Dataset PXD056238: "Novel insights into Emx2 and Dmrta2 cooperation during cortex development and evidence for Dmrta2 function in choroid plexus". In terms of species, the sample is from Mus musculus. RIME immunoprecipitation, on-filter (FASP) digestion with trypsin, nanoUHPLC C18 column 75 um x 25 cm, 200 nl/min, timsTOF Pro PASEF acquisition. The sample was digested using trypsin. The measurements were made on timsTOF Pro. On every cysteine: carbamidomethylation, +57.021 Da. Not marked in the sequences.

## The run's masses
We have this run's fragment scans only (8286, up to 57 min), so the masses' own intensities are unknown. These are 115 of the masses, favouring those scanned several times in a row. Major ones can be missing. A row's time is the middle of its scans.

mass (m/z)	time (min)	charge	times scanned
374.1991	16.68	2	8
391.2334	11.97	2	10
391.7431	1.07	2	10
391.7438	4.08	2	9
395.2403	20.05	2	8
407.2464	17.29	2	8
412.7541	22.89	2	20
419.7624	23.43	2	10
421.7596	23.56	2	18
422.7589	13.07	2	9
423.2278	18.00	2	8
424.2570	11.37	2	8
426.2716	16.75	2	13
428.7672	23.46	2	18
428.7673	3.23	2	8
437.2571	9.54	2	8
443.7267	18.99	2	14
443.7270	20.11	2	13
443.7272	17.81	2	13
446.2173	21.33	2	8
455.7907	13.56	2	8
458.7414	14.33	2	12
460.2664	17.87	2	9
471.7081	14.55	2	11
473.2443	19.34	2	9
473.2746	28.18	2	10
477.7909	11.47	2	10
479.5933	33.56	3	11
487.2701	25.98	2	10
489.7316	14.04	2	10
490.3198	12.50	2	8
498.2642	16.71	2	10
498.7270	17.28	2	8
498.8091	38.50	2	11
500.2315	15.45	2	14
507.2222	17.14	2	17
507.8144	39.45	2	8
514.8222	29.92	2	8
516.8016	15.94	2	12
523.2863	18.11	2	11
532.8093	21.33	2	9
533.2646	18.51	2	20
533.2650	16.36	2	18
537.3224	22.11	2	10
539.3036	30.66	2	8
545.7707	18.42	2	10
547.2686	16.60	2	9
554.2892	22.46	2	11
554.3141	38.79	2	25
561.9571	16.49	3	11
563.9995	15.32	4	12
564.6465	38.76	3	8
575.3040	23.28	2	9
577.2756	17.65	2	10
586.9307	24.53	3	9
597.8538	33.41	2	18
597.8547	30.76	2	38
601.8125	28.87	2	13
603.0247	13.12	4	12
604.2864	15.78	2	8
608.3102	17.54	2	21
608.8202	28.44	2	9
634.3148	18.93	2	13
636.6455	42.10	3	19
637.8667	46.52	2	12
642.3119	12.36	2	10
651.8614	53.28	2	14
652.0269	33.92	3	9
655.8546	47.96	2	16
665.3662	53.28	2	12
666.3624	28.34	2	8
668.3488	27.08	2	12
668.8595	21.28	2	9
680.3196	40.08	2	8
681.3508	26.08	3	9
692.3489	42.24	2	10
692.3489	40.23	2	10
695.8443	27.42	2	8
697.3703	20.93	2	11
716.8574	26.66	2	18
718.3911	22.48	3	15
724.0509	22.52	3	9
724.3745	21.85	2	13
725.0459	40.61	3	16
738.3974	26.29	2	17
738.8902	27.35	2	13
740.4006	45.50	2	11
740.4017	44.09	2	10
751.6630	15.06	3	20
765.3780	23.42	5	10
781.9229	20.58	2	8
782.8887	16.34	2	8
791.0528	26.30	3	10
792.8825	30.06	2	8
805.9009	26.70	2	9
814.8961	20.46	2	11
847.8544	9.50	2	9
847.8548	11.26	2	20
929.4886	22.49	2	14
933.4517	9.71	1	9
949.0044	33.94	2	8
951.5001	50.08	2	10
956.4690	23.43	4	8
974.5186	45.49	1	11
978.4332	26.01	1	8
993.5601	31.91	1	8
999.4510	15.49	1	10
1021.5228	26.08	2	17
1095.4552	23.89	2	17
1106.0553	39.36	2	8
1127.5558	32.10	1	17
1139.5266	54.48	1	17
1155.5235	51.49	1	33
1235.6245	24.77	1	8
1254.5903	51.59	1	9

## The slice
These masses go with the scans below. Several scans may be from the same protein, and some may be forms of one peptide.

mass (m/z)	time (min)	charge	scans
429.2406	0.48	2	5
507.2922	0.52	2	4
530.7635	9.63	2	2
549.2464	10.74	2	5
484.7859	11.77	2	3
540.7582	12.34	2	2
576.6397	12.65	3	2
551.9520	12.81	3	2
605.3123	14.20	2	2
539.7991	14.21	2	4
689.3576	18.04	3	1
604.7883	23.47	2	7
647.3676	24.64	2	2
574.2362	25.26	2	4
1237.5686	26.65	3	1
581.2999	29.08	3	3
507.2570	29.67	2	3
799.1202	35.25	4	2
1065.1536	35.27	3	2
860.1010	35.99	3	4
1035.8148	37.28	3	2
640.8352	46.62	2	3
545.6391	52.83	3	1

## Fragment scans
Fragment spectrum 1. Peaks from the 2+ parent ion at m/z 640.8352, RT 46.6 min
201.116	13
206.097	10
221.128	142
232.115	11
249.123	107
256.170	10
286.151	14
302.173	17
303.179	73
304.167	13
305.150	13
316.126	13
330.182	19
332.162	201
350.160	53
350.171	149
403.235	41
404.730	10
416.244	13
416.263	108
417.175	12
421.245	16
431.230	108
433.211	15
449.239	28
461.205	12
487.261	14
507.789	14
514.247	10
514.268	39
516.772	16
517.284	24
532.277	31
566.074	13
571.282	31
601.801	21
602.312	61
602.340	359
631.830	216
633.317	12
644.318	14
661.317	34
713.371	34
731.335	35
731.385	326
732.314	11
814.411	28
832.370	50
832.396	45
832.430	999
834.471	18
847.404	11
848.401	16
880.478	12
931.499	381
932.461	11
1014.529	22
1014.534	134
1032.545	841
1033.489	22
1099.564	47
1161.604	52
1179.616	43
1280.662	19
Possible peptides: unidentified

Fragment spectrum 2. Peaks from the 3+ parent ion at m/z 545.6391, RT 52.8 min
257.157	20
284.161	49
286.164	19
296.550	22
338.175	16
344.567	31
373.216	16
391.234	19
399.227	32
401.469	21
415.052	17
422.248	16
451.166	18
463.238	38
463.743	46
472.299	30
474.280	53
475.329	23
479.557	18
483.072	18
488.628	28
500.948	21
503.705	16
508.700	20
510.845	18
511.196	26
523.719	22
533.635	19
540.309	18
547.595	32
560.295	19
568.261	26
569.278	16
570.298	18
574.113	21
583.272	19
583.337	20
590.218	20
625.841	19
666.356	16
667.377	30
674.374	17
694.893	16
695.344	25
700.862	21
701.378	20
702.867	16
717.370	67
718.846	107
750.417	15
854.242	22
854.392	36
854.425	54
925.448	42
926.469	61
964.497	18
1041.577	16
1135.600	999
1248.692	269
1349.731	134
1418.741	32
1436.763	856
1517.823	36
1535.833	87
Possible peptides:
* QQAVLLKHQERER (0.30)
* something unlisted (0.70)
From: Bromodomain adjacent to zinc finger domain protein 2B (Baz2b, A2AUY4), if the peptide is right
Peak assignments: 717.37 is y5 | 854.43 is y6 | 540.31 is b5 | 964.50 is y7-H2O

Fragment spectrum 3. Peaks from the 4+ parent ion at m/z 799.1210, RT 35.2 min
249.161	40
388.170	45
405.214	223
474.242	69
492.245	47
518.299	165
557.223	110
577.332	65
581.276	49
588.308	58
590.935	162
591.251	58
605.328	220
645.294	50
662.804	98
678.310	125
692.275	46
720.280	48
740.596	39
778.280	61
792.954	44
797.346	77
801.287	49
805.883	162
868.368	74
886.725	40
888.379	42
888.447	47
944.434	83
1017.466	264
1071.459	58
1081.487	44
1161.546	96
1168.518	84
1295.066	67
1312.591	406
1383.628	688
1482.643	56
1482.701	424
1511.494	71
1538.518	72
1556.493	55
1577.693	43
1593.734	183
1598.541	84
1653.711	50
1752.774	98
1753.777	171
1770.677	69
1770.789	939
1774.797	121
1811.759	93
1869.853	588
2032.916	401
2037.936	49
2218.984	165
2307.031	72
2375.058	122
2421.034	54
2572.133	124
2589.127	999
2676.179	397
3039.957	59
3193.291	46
Possible peptides:
* LYQLSPADSGEYVCQVAGSSHPEHEASFK (0.99)
From: Basement membrane-specific heparan sulfate proteoglycan core protein (Hspg2, Q05793)
Peak assignments: 944.43 is y8 | 1312.59 is y12 | 1383.63 is y13 | 1482.70 is y14 | 805.88 is y15++ | 1770.79 is y16 | 590.94 is y16+++ | 1869.85 is y17 | 2032.92 is y18 | 678.31 is y18+++ | 2218.98 is y20 | 2421.03 is y22 | 2589.13 is y24 | 1295.07 is y24++ | 2676.18 is y25 | 405.21 is b3 | 518.30 is b4 | 605.33 is b5 | 888.45 is b8 | 1161.55 is b11 | 1593.73 is y15-NH3 | 1752.77 is y16-H2O | 1753.78 is y16-NH3 | 2572.13 is y24-NH3 | 588.31 is b5-NH3 | 249.16 is a2 | 577.33 is a5 | 492.25 is int(YQLS) | 557.22 is int(PADSGE)

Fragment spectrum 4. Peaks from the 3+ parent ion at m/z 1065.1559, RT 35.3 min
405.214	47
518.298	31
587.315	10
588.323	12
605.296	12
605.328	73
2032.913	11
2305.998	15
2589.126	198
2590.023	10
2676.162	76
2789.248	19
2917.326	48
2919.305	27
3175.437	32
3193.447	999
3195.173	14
The same neutral mass as scan 3, at another charge and at about the same time. Recurring here: that scan's b3, b4, b5, y18, y24 and y25.
Possible peptides:
* LYQLSPADSGEYVCQVAGSSHPEHEASFK (0.60)
* something unlisted (0.40)
From: Basement membrane-specific heparan sulfate proteoglycan core protein (Hspg2, Q05793), if the peptide is right
Peak assignments: 2032.91 is y18 | 2306.00 is y21 | 2589.13 is y24 | 2676.16 is y25 | 2789.25 is y26 | 2917.33 is y27 | 405.21 is b3 | 518.30 is b4 | 605.33 is b5 | 587.32 is b5-H2O | 3193.45 is precursor

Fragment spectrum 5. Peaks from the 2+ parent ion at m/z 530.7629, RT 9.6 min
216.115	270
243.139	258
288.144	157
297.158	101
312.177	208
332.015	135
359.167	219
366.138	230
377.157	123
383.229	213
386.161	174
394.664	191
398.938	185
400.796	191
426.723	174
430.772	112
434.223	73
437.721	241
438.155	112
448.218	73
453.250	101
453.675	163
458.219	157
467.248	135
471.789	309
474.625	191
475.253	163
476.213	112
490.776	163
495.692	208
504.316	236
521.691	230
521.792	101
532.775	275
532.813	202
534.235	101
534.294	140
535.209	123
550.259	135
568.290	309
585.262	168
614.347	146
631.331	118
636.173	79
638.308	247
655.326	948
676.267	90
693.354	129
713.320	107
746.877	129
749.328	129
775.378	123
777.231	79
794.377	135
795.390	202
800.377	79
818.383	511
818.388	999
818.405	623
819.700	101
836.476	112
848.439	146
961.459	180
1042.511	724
Possible peptides:
* ELYSQQHR (0.95)
From: Nuclear receptor coactivator 1 (Ncoa1, P70365)
Peak assignments: 312.18 is y2 | 568.29 is y4 | 655.33 is y5 | 818.39 is y6 | 638.31 is y5-NH3 | 800.38 is y6-H2O

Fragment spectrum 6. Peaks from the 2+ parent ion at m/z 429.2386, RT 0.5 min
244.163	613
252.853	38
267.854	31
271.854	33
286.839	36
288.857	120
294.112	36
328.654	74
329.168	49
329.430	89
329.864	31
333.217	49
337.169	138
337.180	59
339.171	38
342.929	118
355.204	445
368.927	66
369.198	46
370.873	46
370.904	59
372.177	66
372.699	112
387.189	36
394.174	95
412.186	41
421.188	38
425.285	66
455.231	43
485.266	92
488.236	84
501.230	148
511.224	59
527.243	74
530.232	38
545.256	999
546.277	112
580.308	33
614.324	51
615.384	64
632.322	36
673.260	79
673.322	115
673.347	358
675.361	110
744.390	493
Possible peptides:
* LAKGDEPK (0.99)
From: Histone H1.0 (H1-0, P10922)
Peak assignments: 244.16 is y2 | 488.24 is y4 | 545.26 is y5 | 673.35 is y6 | 337.18 is y6++ | 744.39 is y7 | 372.70 is y7++ | 485.27 is b5 | 614.32 is b6 | 355.20 is y3-H2O | 527.24 is y5-H2O

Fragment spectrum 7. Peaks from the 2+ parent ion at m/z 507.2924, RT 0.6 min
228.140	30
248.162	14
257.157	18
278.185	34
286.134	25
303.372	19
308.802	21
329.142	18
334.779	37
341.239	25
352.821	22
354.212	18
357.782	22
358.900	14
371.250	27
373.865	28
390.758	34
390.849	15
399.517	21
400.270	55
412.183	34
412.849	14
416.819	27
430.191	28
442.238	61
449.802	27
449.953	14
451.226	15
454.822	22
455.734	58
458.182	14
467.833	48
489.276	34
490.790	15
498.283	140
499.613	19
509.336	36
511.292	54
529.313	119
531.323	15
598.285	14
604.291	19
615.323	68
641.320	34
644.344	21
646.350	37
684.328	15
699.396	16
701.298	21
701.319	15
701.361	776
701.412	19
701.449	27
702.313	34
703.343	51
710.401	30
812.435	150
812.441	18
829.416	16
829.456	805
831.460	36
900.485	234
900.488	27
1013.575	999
Against scan 6, the neutral mass is about 156.11 Da heavier. Moved by the same mass: scan 6's y2 to 400.27 (y3 here), y4 to 644.34 (y5 here), y5 to 701.36 (y6 here), y6 to 829.46 (y7 here), y7 to 900.49 (y8 here).
Possible peptides:
* LAKGDEPKR (0.99)
From: Histone H1.0 (H1-0, P10922)
Peak assignments: 400.27 is y3 | 529.31 is y4 | 644.34 is y5 | 701.36 is y6 | 829.46 is y7 | 900.49 is y8 | 684.33 is y6-NH3 | 812.44 is y7-NH3 | 442.24 is y8-NH3++ | 498.28 is precursor-H2O++ | 1013.58 is precursor

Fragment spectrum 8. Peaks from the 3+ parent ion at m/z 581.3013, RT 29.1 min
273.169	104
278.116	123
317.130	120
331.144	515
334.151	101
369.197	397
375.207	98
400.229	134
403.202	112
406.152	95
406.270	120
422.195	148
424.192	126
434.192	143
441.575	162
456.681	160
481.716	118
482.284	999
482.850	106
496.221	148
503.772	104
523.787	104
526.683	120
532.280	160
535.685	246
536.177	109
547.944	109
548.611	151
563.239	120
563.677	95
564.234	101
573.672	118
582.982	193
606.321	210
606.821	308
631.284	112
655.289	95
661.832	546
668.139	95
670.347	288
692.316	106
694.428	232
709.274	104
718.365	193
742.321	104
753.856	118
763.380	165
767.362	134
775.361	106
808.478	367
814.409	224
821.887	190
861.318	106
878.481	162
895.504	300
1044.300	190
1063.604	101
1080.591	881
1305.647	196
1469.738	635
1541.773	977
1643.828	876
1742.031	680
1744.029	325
Possible peptides:
* VTAMQMGQSNLVLGHR (0.99)
From: Nuclear pore membrane glycoprotein 210 (Nup210, Q9QY81)
Peak assignments: 369.20 is y3 | 482.28 is y4 | 694.43 is y6 | 808.48 is y7 | 895.50 is y8 | 1080.59 is y10 | 606.32 is y11++ | 670.35 is y12++ | 1541.77 is y14 | 403.20 is b4 | 878.48 is y8-NH3 | 503.77 is y9-NH3++ | 532.28 is y10-NH3++ | 661.83 is y12-NH3++ | 375.21 is a4 | 317.13 is int(QMG) | 331.14 is int(AMQ) | 606.82 is y11++ isotope

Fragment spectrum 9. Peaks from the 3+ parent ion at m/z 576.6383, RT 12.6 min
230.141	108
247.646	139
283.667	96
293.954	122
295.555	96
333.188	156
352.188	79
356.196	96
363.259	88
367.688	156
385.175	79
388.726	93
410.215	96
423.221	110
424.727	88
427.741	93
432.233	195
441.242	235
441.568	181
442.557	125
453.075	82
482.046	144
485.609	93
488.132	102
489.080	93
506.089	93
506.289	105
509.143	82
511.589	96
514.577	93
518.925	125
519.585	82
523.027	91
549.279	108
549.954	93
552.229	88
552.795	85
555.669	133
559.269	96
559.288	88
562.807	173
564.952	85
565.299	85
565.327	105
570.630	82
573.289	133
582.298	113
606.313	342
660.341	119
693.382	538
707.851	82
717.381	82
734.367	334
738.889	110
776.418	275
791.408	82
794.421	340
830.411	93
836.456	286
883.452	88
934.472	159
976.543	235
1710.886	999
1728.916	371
Possible peptides:
* RLHSAQTSIQEATASK (0.99)
From: Nuclear pore membrane glycoprotein 210 (Nup210, Q9QY81)
Peak assignments: 606.31 is y6 | 734.37 is y7 | 367.69 is y7++ | 934.47 is y9 | 582.30 is y11++ | 247.65 is b4++ | 565.33 is b5 | 693.38 is b6 | 794.42 is b7 | 441.24 is b8++ | 791.41 is b15++ | 830.41 is y8-NH3 | 573.29 is y11-H2O++ | 776.42 is b7-H2O | 432.23 is b8-H2O++ | 976.54 is b9-H2O | 552.80 is b10-H2O++ | 738.89 is b14-H2O++ | 570.63 is precursor-H2O+++

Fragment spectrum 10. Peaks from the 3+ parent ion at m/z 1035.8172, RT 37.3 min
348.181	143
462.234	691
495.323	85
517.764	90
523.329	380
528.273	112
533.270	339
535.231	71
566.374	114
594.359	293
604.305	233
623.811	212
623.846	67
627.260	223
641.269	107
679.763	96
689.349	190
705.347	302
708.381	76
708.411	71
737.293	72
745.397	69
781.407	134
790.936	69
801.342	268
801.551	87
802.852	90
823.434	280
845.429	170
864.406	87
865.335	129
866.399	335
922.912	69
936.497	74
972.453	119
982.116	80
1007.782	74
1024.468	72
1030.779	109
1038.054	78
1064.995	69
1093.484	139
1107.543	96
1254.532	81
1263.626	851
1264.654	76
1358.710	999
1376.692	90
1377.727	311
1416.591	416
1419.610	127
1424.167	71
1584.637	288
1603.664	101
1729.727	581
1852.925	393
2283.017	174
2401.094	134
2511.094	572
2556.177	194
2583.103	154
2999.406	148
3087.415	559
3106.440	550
Possible peptides:
* LVGGPVAGGDPNQTIQGQYCDICTAANSNK (0.99)
From: Laminin subunit alpha-5 (Lama5, Q61001)
Peak assignments: 348.18 is y3 | 462.23 is y4 | 533.27 is y5 | 604.31 is y6 | 705.35 is y7 | 1093.48 is y10 | 627.26 is y11++ | 1416.59 is y12 | 801.34 is y14++ | 1729.73 is y15 | 2283.02 is y20 | 2583.10 is y24 | 523.33 is b6 | 594.36 is b7 | 708.41 is b9 | 823.43 is b10 | 1263.63 is b14 | 1376.69 is b15 | 1852.93 is b19 | 2401.09 is b23 | 1584.64 is y14-NH3 | 1358.71 is b15-H2O | 2556.18 is b25-NH3

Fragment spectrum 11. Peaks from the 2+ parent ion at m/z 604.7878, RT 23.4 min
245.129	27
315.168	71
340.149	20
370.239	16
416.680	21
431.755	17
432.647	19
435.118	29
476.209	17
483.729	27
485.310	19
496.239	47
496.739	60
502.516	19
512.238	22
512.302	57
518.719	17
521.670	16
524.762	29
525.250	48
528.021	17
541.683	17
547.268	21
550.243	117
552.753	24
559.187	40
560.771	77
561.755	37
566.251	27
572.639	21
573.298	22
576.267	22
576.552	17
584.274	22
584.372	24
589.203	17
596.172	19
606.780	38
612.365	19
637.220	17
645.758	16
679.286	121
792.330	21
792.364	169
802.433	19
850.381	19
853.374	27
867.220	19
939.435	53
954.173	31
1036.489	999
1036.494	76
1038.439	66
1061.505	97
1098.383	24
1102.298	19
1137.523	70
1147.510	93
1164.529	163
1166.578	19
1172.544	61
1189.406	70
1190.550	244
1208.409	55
Possible peptides:
* ATPFIECSGAR (0.99)
From: Type IV collagen alpha 6 chain (Col4a6, Q9ESQ1)
Peak assignments: 550.24 is y5 | 679.29 is y6 | 340.15 is y6++ | 792.36 is y7 | 939.44 is y8 | 1036.49 is y9 | 1137.52 is y10 | 245.13 is int(PF)

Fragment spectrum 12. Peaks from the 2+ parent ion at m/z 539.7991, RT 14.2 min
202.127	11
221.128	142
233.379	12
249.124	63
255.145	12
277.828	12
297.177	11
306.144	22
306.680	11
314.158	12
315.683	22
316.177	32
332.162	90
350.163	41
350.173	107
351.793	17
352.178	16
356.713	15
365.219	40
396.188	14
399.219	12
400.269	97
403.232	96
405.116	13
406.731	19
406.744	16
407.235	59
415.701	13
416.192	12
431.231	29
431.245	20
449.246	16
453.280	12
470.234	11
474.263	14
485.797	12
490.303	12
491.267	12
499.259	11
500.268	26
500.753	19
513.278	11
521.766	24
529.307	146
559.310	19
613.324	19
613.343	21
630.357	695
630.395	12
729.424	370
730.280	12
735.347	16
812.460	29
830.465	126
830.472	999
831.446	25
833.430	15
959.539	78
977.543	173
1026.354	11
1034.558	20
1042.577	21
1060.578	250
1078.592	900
Possible peptides: no reliable match

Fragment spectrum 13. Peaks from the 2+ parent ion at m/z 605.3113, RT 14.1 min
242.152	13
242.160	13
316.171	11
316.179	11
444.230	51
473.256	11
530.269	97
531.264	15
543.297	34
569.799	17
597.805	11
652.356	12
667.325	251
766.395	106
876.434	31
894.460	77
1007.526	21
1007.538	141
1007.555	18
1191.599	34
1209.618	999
Possible peptides:
* AMLQVHGGSGPR (0.99)
From: Basement membrane-specific heparan sulfate proteoglycan core protein (Hspg2, Q05793)
Peak assignments: 530.27 is y6 | 667.33 is y7 | 766.40 is y8 | 894.46 is y9 | 1007.54 is y10 | 569.80 is y11++ | 316.17 is b3 | 444.23 is b4 | 543.30 is b5 | 876.43 is y9-H2O | 1209.62 is precursor | 242.15 is int(LQ)

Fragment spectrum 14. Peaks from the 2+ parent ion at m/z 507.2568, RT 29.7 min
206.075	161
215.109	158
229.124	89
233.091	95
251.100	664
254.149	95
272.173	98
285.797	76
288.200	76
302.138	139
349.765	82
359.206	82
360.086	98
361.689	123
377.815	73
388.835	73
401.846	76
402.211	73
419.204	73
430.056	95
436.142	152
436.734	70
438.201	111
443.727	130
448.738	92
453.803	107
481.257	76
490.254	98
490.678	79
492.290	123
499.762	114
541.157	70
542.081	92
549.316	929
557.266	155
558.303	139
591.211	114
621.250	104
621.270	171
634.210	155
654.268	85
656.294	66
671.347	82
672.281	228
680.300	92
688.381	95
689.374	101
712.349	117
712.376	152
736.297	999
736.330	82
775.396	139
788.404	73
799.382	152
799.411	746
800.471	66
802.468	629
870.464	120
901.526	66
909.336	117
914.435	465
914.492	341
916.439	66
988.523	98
Possible peptides:
* VDSYGGFLR (0.99)
From: Basement membrane-specific heparan sulfate proteoglycan core protein (Hspg2, Q05793)
Peak assignments: 288.20 is y2 | 492.29 is y4 | 549.32 is y5 | 712.38 is y6 | 799.41 is y7 | 914.44 is y8 | 302.14 is b3

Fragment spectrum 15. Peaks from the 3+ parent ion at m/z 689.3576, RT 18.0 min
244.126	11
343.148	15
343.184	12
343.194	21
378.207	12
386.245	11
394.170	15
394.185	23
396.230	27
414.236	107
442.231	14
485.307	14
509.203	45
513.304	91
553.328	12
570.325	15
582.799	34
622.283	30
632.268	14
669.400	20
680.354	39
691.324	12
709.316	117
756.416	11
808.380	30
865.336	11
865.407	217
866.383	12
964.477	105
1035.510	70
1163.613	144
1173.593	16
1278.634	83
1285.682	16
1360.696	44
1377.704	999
Possible peptides: no reliable match

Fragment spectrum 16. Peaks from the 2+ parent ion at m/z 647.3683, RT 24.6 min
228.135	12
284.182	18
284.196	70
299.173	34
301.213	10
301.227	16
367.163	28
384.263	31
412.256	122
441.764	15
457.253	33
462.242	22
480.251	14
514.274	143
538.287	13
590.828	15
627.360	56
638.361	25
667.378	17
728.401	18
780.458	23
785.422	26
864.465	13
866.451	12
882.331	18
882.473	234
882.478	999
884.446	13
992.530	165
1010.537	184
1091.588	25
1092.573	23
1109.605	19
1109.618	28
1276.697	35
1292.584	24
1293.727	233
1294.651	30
Possible peptides:
* IAVQPGTLGPQGR (0.99)
From: Collagen alpha-2(IV) chain (Col4a2, P08122)
Peak assignments: 457.25 is y4 | 514.27 is y5 | 627.36 is y6 | 728.40 is y7 | 785.42 is y8 | 882.48 is y9 | 1010.54 is y10 | 1109.61 is y11 | 590.83 is y12++ | 284.20 is b3 | 412.26 is b4 | 667.38 is b7 | 780.46 is b8 | 864.47 is y9-H2O | 992.53 is y10-H2O | 1091.59 is y11-H2O | 1092.57 is y11-NH3 | 384.26 is a4 | 638.36 is precursor-H2O++ | 1293.73 is precursor | 228.14 is int(VQ) | 299.17 is int(AVQ)

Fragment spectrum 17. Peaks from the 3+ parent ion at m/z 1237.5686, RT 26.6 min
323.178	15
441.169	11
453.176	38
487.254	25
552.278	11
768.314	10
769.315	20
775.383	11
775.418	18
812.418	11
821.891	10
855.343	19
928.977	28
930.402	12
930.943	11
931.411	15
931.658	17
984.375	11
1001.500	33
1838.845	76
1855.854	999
Possible peptides:
* NSLGQRVYFAVEDTDCCTRNCCGASRPFTLR (0.60)
* something unlisted (0.40)
From: Phospholipid scramblase 1 (Plscr1, Q9JJ00), if the peptide is right
Peak assignments: 1855.85 is b16 | 1838.85 is y15-NH3

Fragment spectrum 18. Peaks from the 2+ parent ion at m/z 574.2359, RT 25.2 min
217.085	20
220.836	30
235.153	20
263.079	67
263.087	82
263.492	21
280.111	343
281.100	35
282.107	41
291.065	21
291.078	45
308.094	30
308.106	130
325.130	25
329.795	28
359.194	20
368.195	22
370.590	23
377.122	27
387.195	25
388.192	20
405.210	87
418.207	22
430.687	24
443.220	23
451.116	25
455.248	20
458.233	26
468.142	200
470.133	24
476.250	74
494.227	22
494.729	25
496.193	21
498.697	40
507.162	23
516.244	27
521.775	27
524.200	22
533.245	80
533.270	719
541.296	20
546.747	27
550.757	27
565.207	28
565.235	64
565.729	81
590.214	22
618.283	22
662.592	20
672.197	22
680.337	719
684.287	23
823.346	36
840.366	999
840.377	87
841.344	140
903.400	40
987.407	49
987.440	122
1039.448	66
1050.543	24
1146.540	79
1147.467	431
Possible peptides:
* CFCFGATER (0.99)
From: Laminin subunit alpha-5 (Lama5, Q61001)
Peak assignments: 405.21 is y3 | 476.25 is y4 | 533.27 is y5 | 680.34 is y6 | 840.37 is y7 | 987.44 is y8 | 494.23 is y8++ | 308.11 is b2 | 468.14 is b3 | 387.20 is y3-H2O | 458.23 is y4-H2O | 516.24 is y5-NH3 | 823.35 is y7-NH3 | 280.11 is a2 | 565.24 is precursor-H2O++ | 565.73 is precursor-NH3++ | 1147.47 is precursor | 494.73 is y8++ isotope

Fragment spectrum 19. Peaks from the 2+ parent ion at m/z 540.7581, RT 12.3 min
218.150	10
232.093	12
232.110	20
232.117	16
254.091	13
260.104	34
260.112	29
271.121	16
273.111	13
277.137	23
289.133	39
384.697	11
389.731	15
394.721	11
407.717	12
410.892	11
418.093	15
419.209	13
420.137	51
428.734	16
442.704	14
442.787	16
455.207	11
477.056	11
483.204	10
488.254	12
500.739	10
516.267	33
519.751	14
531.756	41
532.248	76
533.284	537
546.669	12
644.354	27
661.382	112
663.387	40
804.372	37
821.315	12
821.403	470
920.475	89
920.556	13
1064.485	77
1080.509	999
Possible peptides:
* CVCKPNFR (0.99)
From: Laminin subunit alpha-5 (Lama5, Q61001)
Peak assignments: 533.28 is y4 | 661.38 is y5 | 821.40 is y6 | 920.48 is y7 | 260.10 is b2 | 420.14 is b3 | 419.21 is y3-NH3 | 516.27 is y4-NH3 | 644.35 is y5-NH3 | 804.37 is y6-NH3 | 232.11 is a2 | 531.76 is precursor-H2O++ | 532.25 is precursor-NH3++ | 1080.51 is precursor | 289.13 is int(CK)

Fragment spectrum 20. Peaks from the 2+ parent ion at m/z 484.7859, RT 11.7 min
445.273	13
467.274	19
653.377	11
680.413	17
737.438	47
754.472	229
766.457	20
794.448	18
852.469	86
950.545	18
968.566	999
Possible peptides:
* VDGGRPVLR (0.90)
From: Basement membrane-specific heparan sulfate proteoglycan core protein (Hspg2, Q05793)
Peak assignments: 754.47 is y7 | 794.45 is b8 | 680.41 is y6-NH3 | 737.44 is y7-NH3 | 852.47 is y8-NH3 | 766.46 is a8 | 968.57 is precursor

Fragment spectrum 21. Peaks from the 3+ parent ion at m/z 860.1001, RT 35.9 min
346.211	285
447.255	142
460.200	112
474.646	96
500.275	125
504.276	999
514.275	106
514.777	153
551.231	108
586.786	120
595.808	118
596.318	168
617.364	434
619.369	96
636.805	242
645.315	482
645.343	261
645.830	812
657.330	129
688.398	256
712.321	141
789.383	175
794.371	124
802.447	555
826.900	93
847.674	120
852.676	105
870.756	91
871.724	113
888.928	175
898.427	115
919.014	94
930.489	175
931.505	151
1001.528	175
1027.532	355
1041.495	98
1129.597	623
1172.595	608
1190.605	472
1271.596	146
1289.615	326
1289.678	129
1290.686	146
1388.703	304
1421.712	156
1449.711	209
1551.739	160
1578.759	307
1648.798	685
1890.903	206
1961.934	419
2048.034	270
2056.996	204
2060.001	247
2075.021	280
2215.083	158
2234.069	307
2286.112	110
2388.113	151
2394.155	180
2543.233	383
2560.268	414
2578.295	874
Possible peptides:
* IASVKPSDAGTYVCQAQNALGTAQK (0.99)
From: Basement membrane-specific heparan sulfate proteoglycan core protein (Hspg2, Q05793)
Peak assignments: 346.21 is y3 | 447.26 is y4 | 504.28 is y5 | 617.36 is y6 | 688.40 is y7 | 802.45 is y8 | 930.49 is y9 | 1001.53 is y10 | 1129.60 is y11 | 1289.62 is y12 | 645.32 is y12++ | 1388.70 is y13 | 1551.74 is y14 | 826.90 is y15++ | 2394.16 is y23 | 1027.53 is b11 | 514.28 is b11++ | 1190.61 is b12 | 595.81 is b12++ | 1289.68 is b13 | 645.34 is b13++ | 1449.71 is b14 | 789.38 is b15++ | 1648.80 is b16 | 888.93 is b17++ | 1890.90 is b18 | 1961.93 is b19 | 2075.02 is b20 | 1271.60 is y12-H2O | 636.81 is y12-NH3++ | 1172.60 is b12-H2O | 2057.00 is b20-H2O | 2215.08 is b22-H2O | 2286.11 is b23-H2O | 1421.71 is a14 | 2578.30 is precursor | 551.23 is int(YVCQ) | 1290.69 is b13 isotope

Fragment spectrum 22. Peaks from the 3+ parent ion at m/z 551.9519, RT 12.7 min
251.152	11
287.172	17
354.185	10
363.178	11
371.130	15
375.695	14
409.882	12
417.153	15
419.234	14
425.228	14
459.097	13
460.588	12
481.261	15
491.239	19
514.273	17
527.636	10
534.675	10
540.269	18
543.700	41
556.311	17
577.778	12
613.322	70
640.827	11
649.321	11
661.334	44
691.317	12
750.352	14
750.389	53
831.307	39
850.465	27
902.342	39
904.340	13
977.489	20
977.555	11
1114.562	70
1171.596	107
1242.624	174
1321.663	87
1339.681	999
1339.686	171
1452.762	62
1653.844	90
Possible peptides:
* GGSLPAGHQVHGHMLR (0.99)
From: Basement membrane-specific heparan sulfate proteoglycan core protein (Hspg2, Q05793)
Peak assignments: 556.31 is y4 | 613.32 is y5 | 750.39 is y6 | 375.70 is y6++ | 425.23 is y7++ | 1114.56 is y9 | 1171.60 is y10 | 1242.62 is y11 | 1339.68 is y12 | 1452.76 is y13 | 540.27 is b7 | 577.78 is y10-NH3++ | 1653.84 is precursor | 363.18 is int(PAGH) | 491.24 is int(PAGHQ)

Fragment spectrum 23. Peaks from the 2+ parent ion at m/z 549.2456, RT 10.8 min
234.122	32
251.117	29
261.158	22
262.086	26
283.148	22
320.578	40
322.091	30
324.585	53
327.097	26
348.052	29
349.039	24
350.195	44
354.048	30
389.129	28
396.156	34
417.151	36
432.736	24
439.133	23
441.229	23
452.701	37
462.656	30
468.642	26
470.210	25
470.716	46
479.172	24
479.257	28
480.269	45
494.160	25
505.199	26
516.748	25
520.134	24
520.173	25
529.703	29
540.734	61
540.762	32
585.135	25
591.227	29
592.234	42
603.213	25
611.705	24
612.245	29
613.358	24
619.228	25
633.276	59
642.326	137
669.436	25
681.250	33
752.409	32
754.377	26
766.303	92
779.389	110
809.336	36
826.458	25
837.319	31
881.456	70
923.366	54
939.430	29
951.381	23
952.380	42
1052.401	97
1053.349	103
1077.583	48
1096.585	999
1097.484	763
Possible peptides:
* GTCHYFANK (0.90)
From: Collagen alpha-2(IV) chain (Col4a2, P08122)
Peak assignments: 261.16 is y2 | 479.26 is y4 | 642.33 is y5 | 779.39 is y6 | 939.43 is y7 | 470.21 is y7++ | 619.23 is b5 | 766.30 is b6 | 837.32 is b7 | 951.38 is b8 | 540.73 is precursor-NH3++ | 1097.48 is precursor

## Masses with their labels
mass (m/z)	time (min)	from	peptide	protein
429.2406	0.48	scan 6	LAKGDEPK	H1-0
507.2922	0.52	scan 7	LAKGDEPKR	H1-0
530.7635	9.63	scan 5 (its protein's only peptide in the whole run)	ELYSQQHR	Ncoa1 (rests on one peptide)
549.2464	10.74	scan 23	GTCHYFANK	Col4a2
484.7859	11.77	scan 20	VDGGRPVLR	Hspg2
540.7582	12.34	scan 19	CVCKPNFR	Lama5
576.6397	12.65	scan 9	RLHSAQTSIQEATASK	Nup210
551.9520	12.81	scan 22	GGSLPAGHQVHGHMLR	Hspg2
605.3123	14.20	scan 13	AMLQVHGGSGPR	Hspg2
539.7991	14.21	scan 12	not assigned	-
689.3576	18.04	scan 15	not assigned	-
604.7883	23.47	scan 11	ATPFIECSGAR	Col4a6
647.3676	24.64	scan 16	IAVQPGTLGPQGR	Col4a2
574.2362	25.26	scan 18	CFCFGATER	Lama5
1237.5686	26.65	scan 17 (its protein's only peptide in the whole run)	NSLGQRVYFAVEDTDCCTRNCCGASRPFTLR (uncertain)	Plscr1, if the peptide is right (rests on one peptide)
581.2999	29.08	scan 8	VTAMQMGQSNLVLGHR	Nup210
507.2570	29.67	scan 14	VDSYGGFLR	Hspg2
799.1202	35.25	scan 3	LYQLSPADSGEYVCQVAGSSHPEHEASFK	Hspg2
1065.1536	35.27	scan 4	LYQLSPADSGEYVCQVAGSSHPEHEASFK (uncertain)	Hspg2, if the peptide is right
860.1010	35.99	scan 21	IASVKPSDAGTYVCQAQNALGTAQK	Hspg2
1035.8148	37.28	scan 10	LVGGPVAGGDPNQTIQGQYCDICTAANSNK	Lama5
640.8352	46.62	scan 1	not assigned	-
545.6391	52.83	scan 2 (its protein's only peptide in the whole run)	QQAVLLKHQERER (only a guess)	Baz2b, if the peptide is right (rests on one peptide)

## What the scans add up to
- Scans 3, 13, 14, 20, 21 and 22: 6 peptides of Basement membrane-specific heparan sulfate proteoglycan core protein (Hspg2, Q05793). These scans cover residues 607-615, 1945-1956, 2186-2201, 2300-2328, 2493-2517 and 3346-3354 of its 3707 residues. Scan 4 may belong here too.
- Scans 6 and 7: 2 peptides of Histone H1.0 (H1-0, P10922). These scans cover residues 95-103 of its 194 residues.
- Scans 8 and 9: 2 peptides of Nuclear pore membrane glycoprotein 210 (Nup210, Q9QY81). These scans cover residues 310-325 and 1561-1576 of its 1886 residues.
- Scans 10, 18 and 19: 3 peptides of Laminin subunit alpha-5 (Lama5, Q61001). These scans cover residues 89-118, 521-528 and 1633-1641 of its 3718 residues.
- Scans 16 and 23: 2 peptides of Collagen alpha-2(IV) chain (Col4a2, P08122). These scans cover residues 1392-1404 and 1658-1666 of its 1707 residues.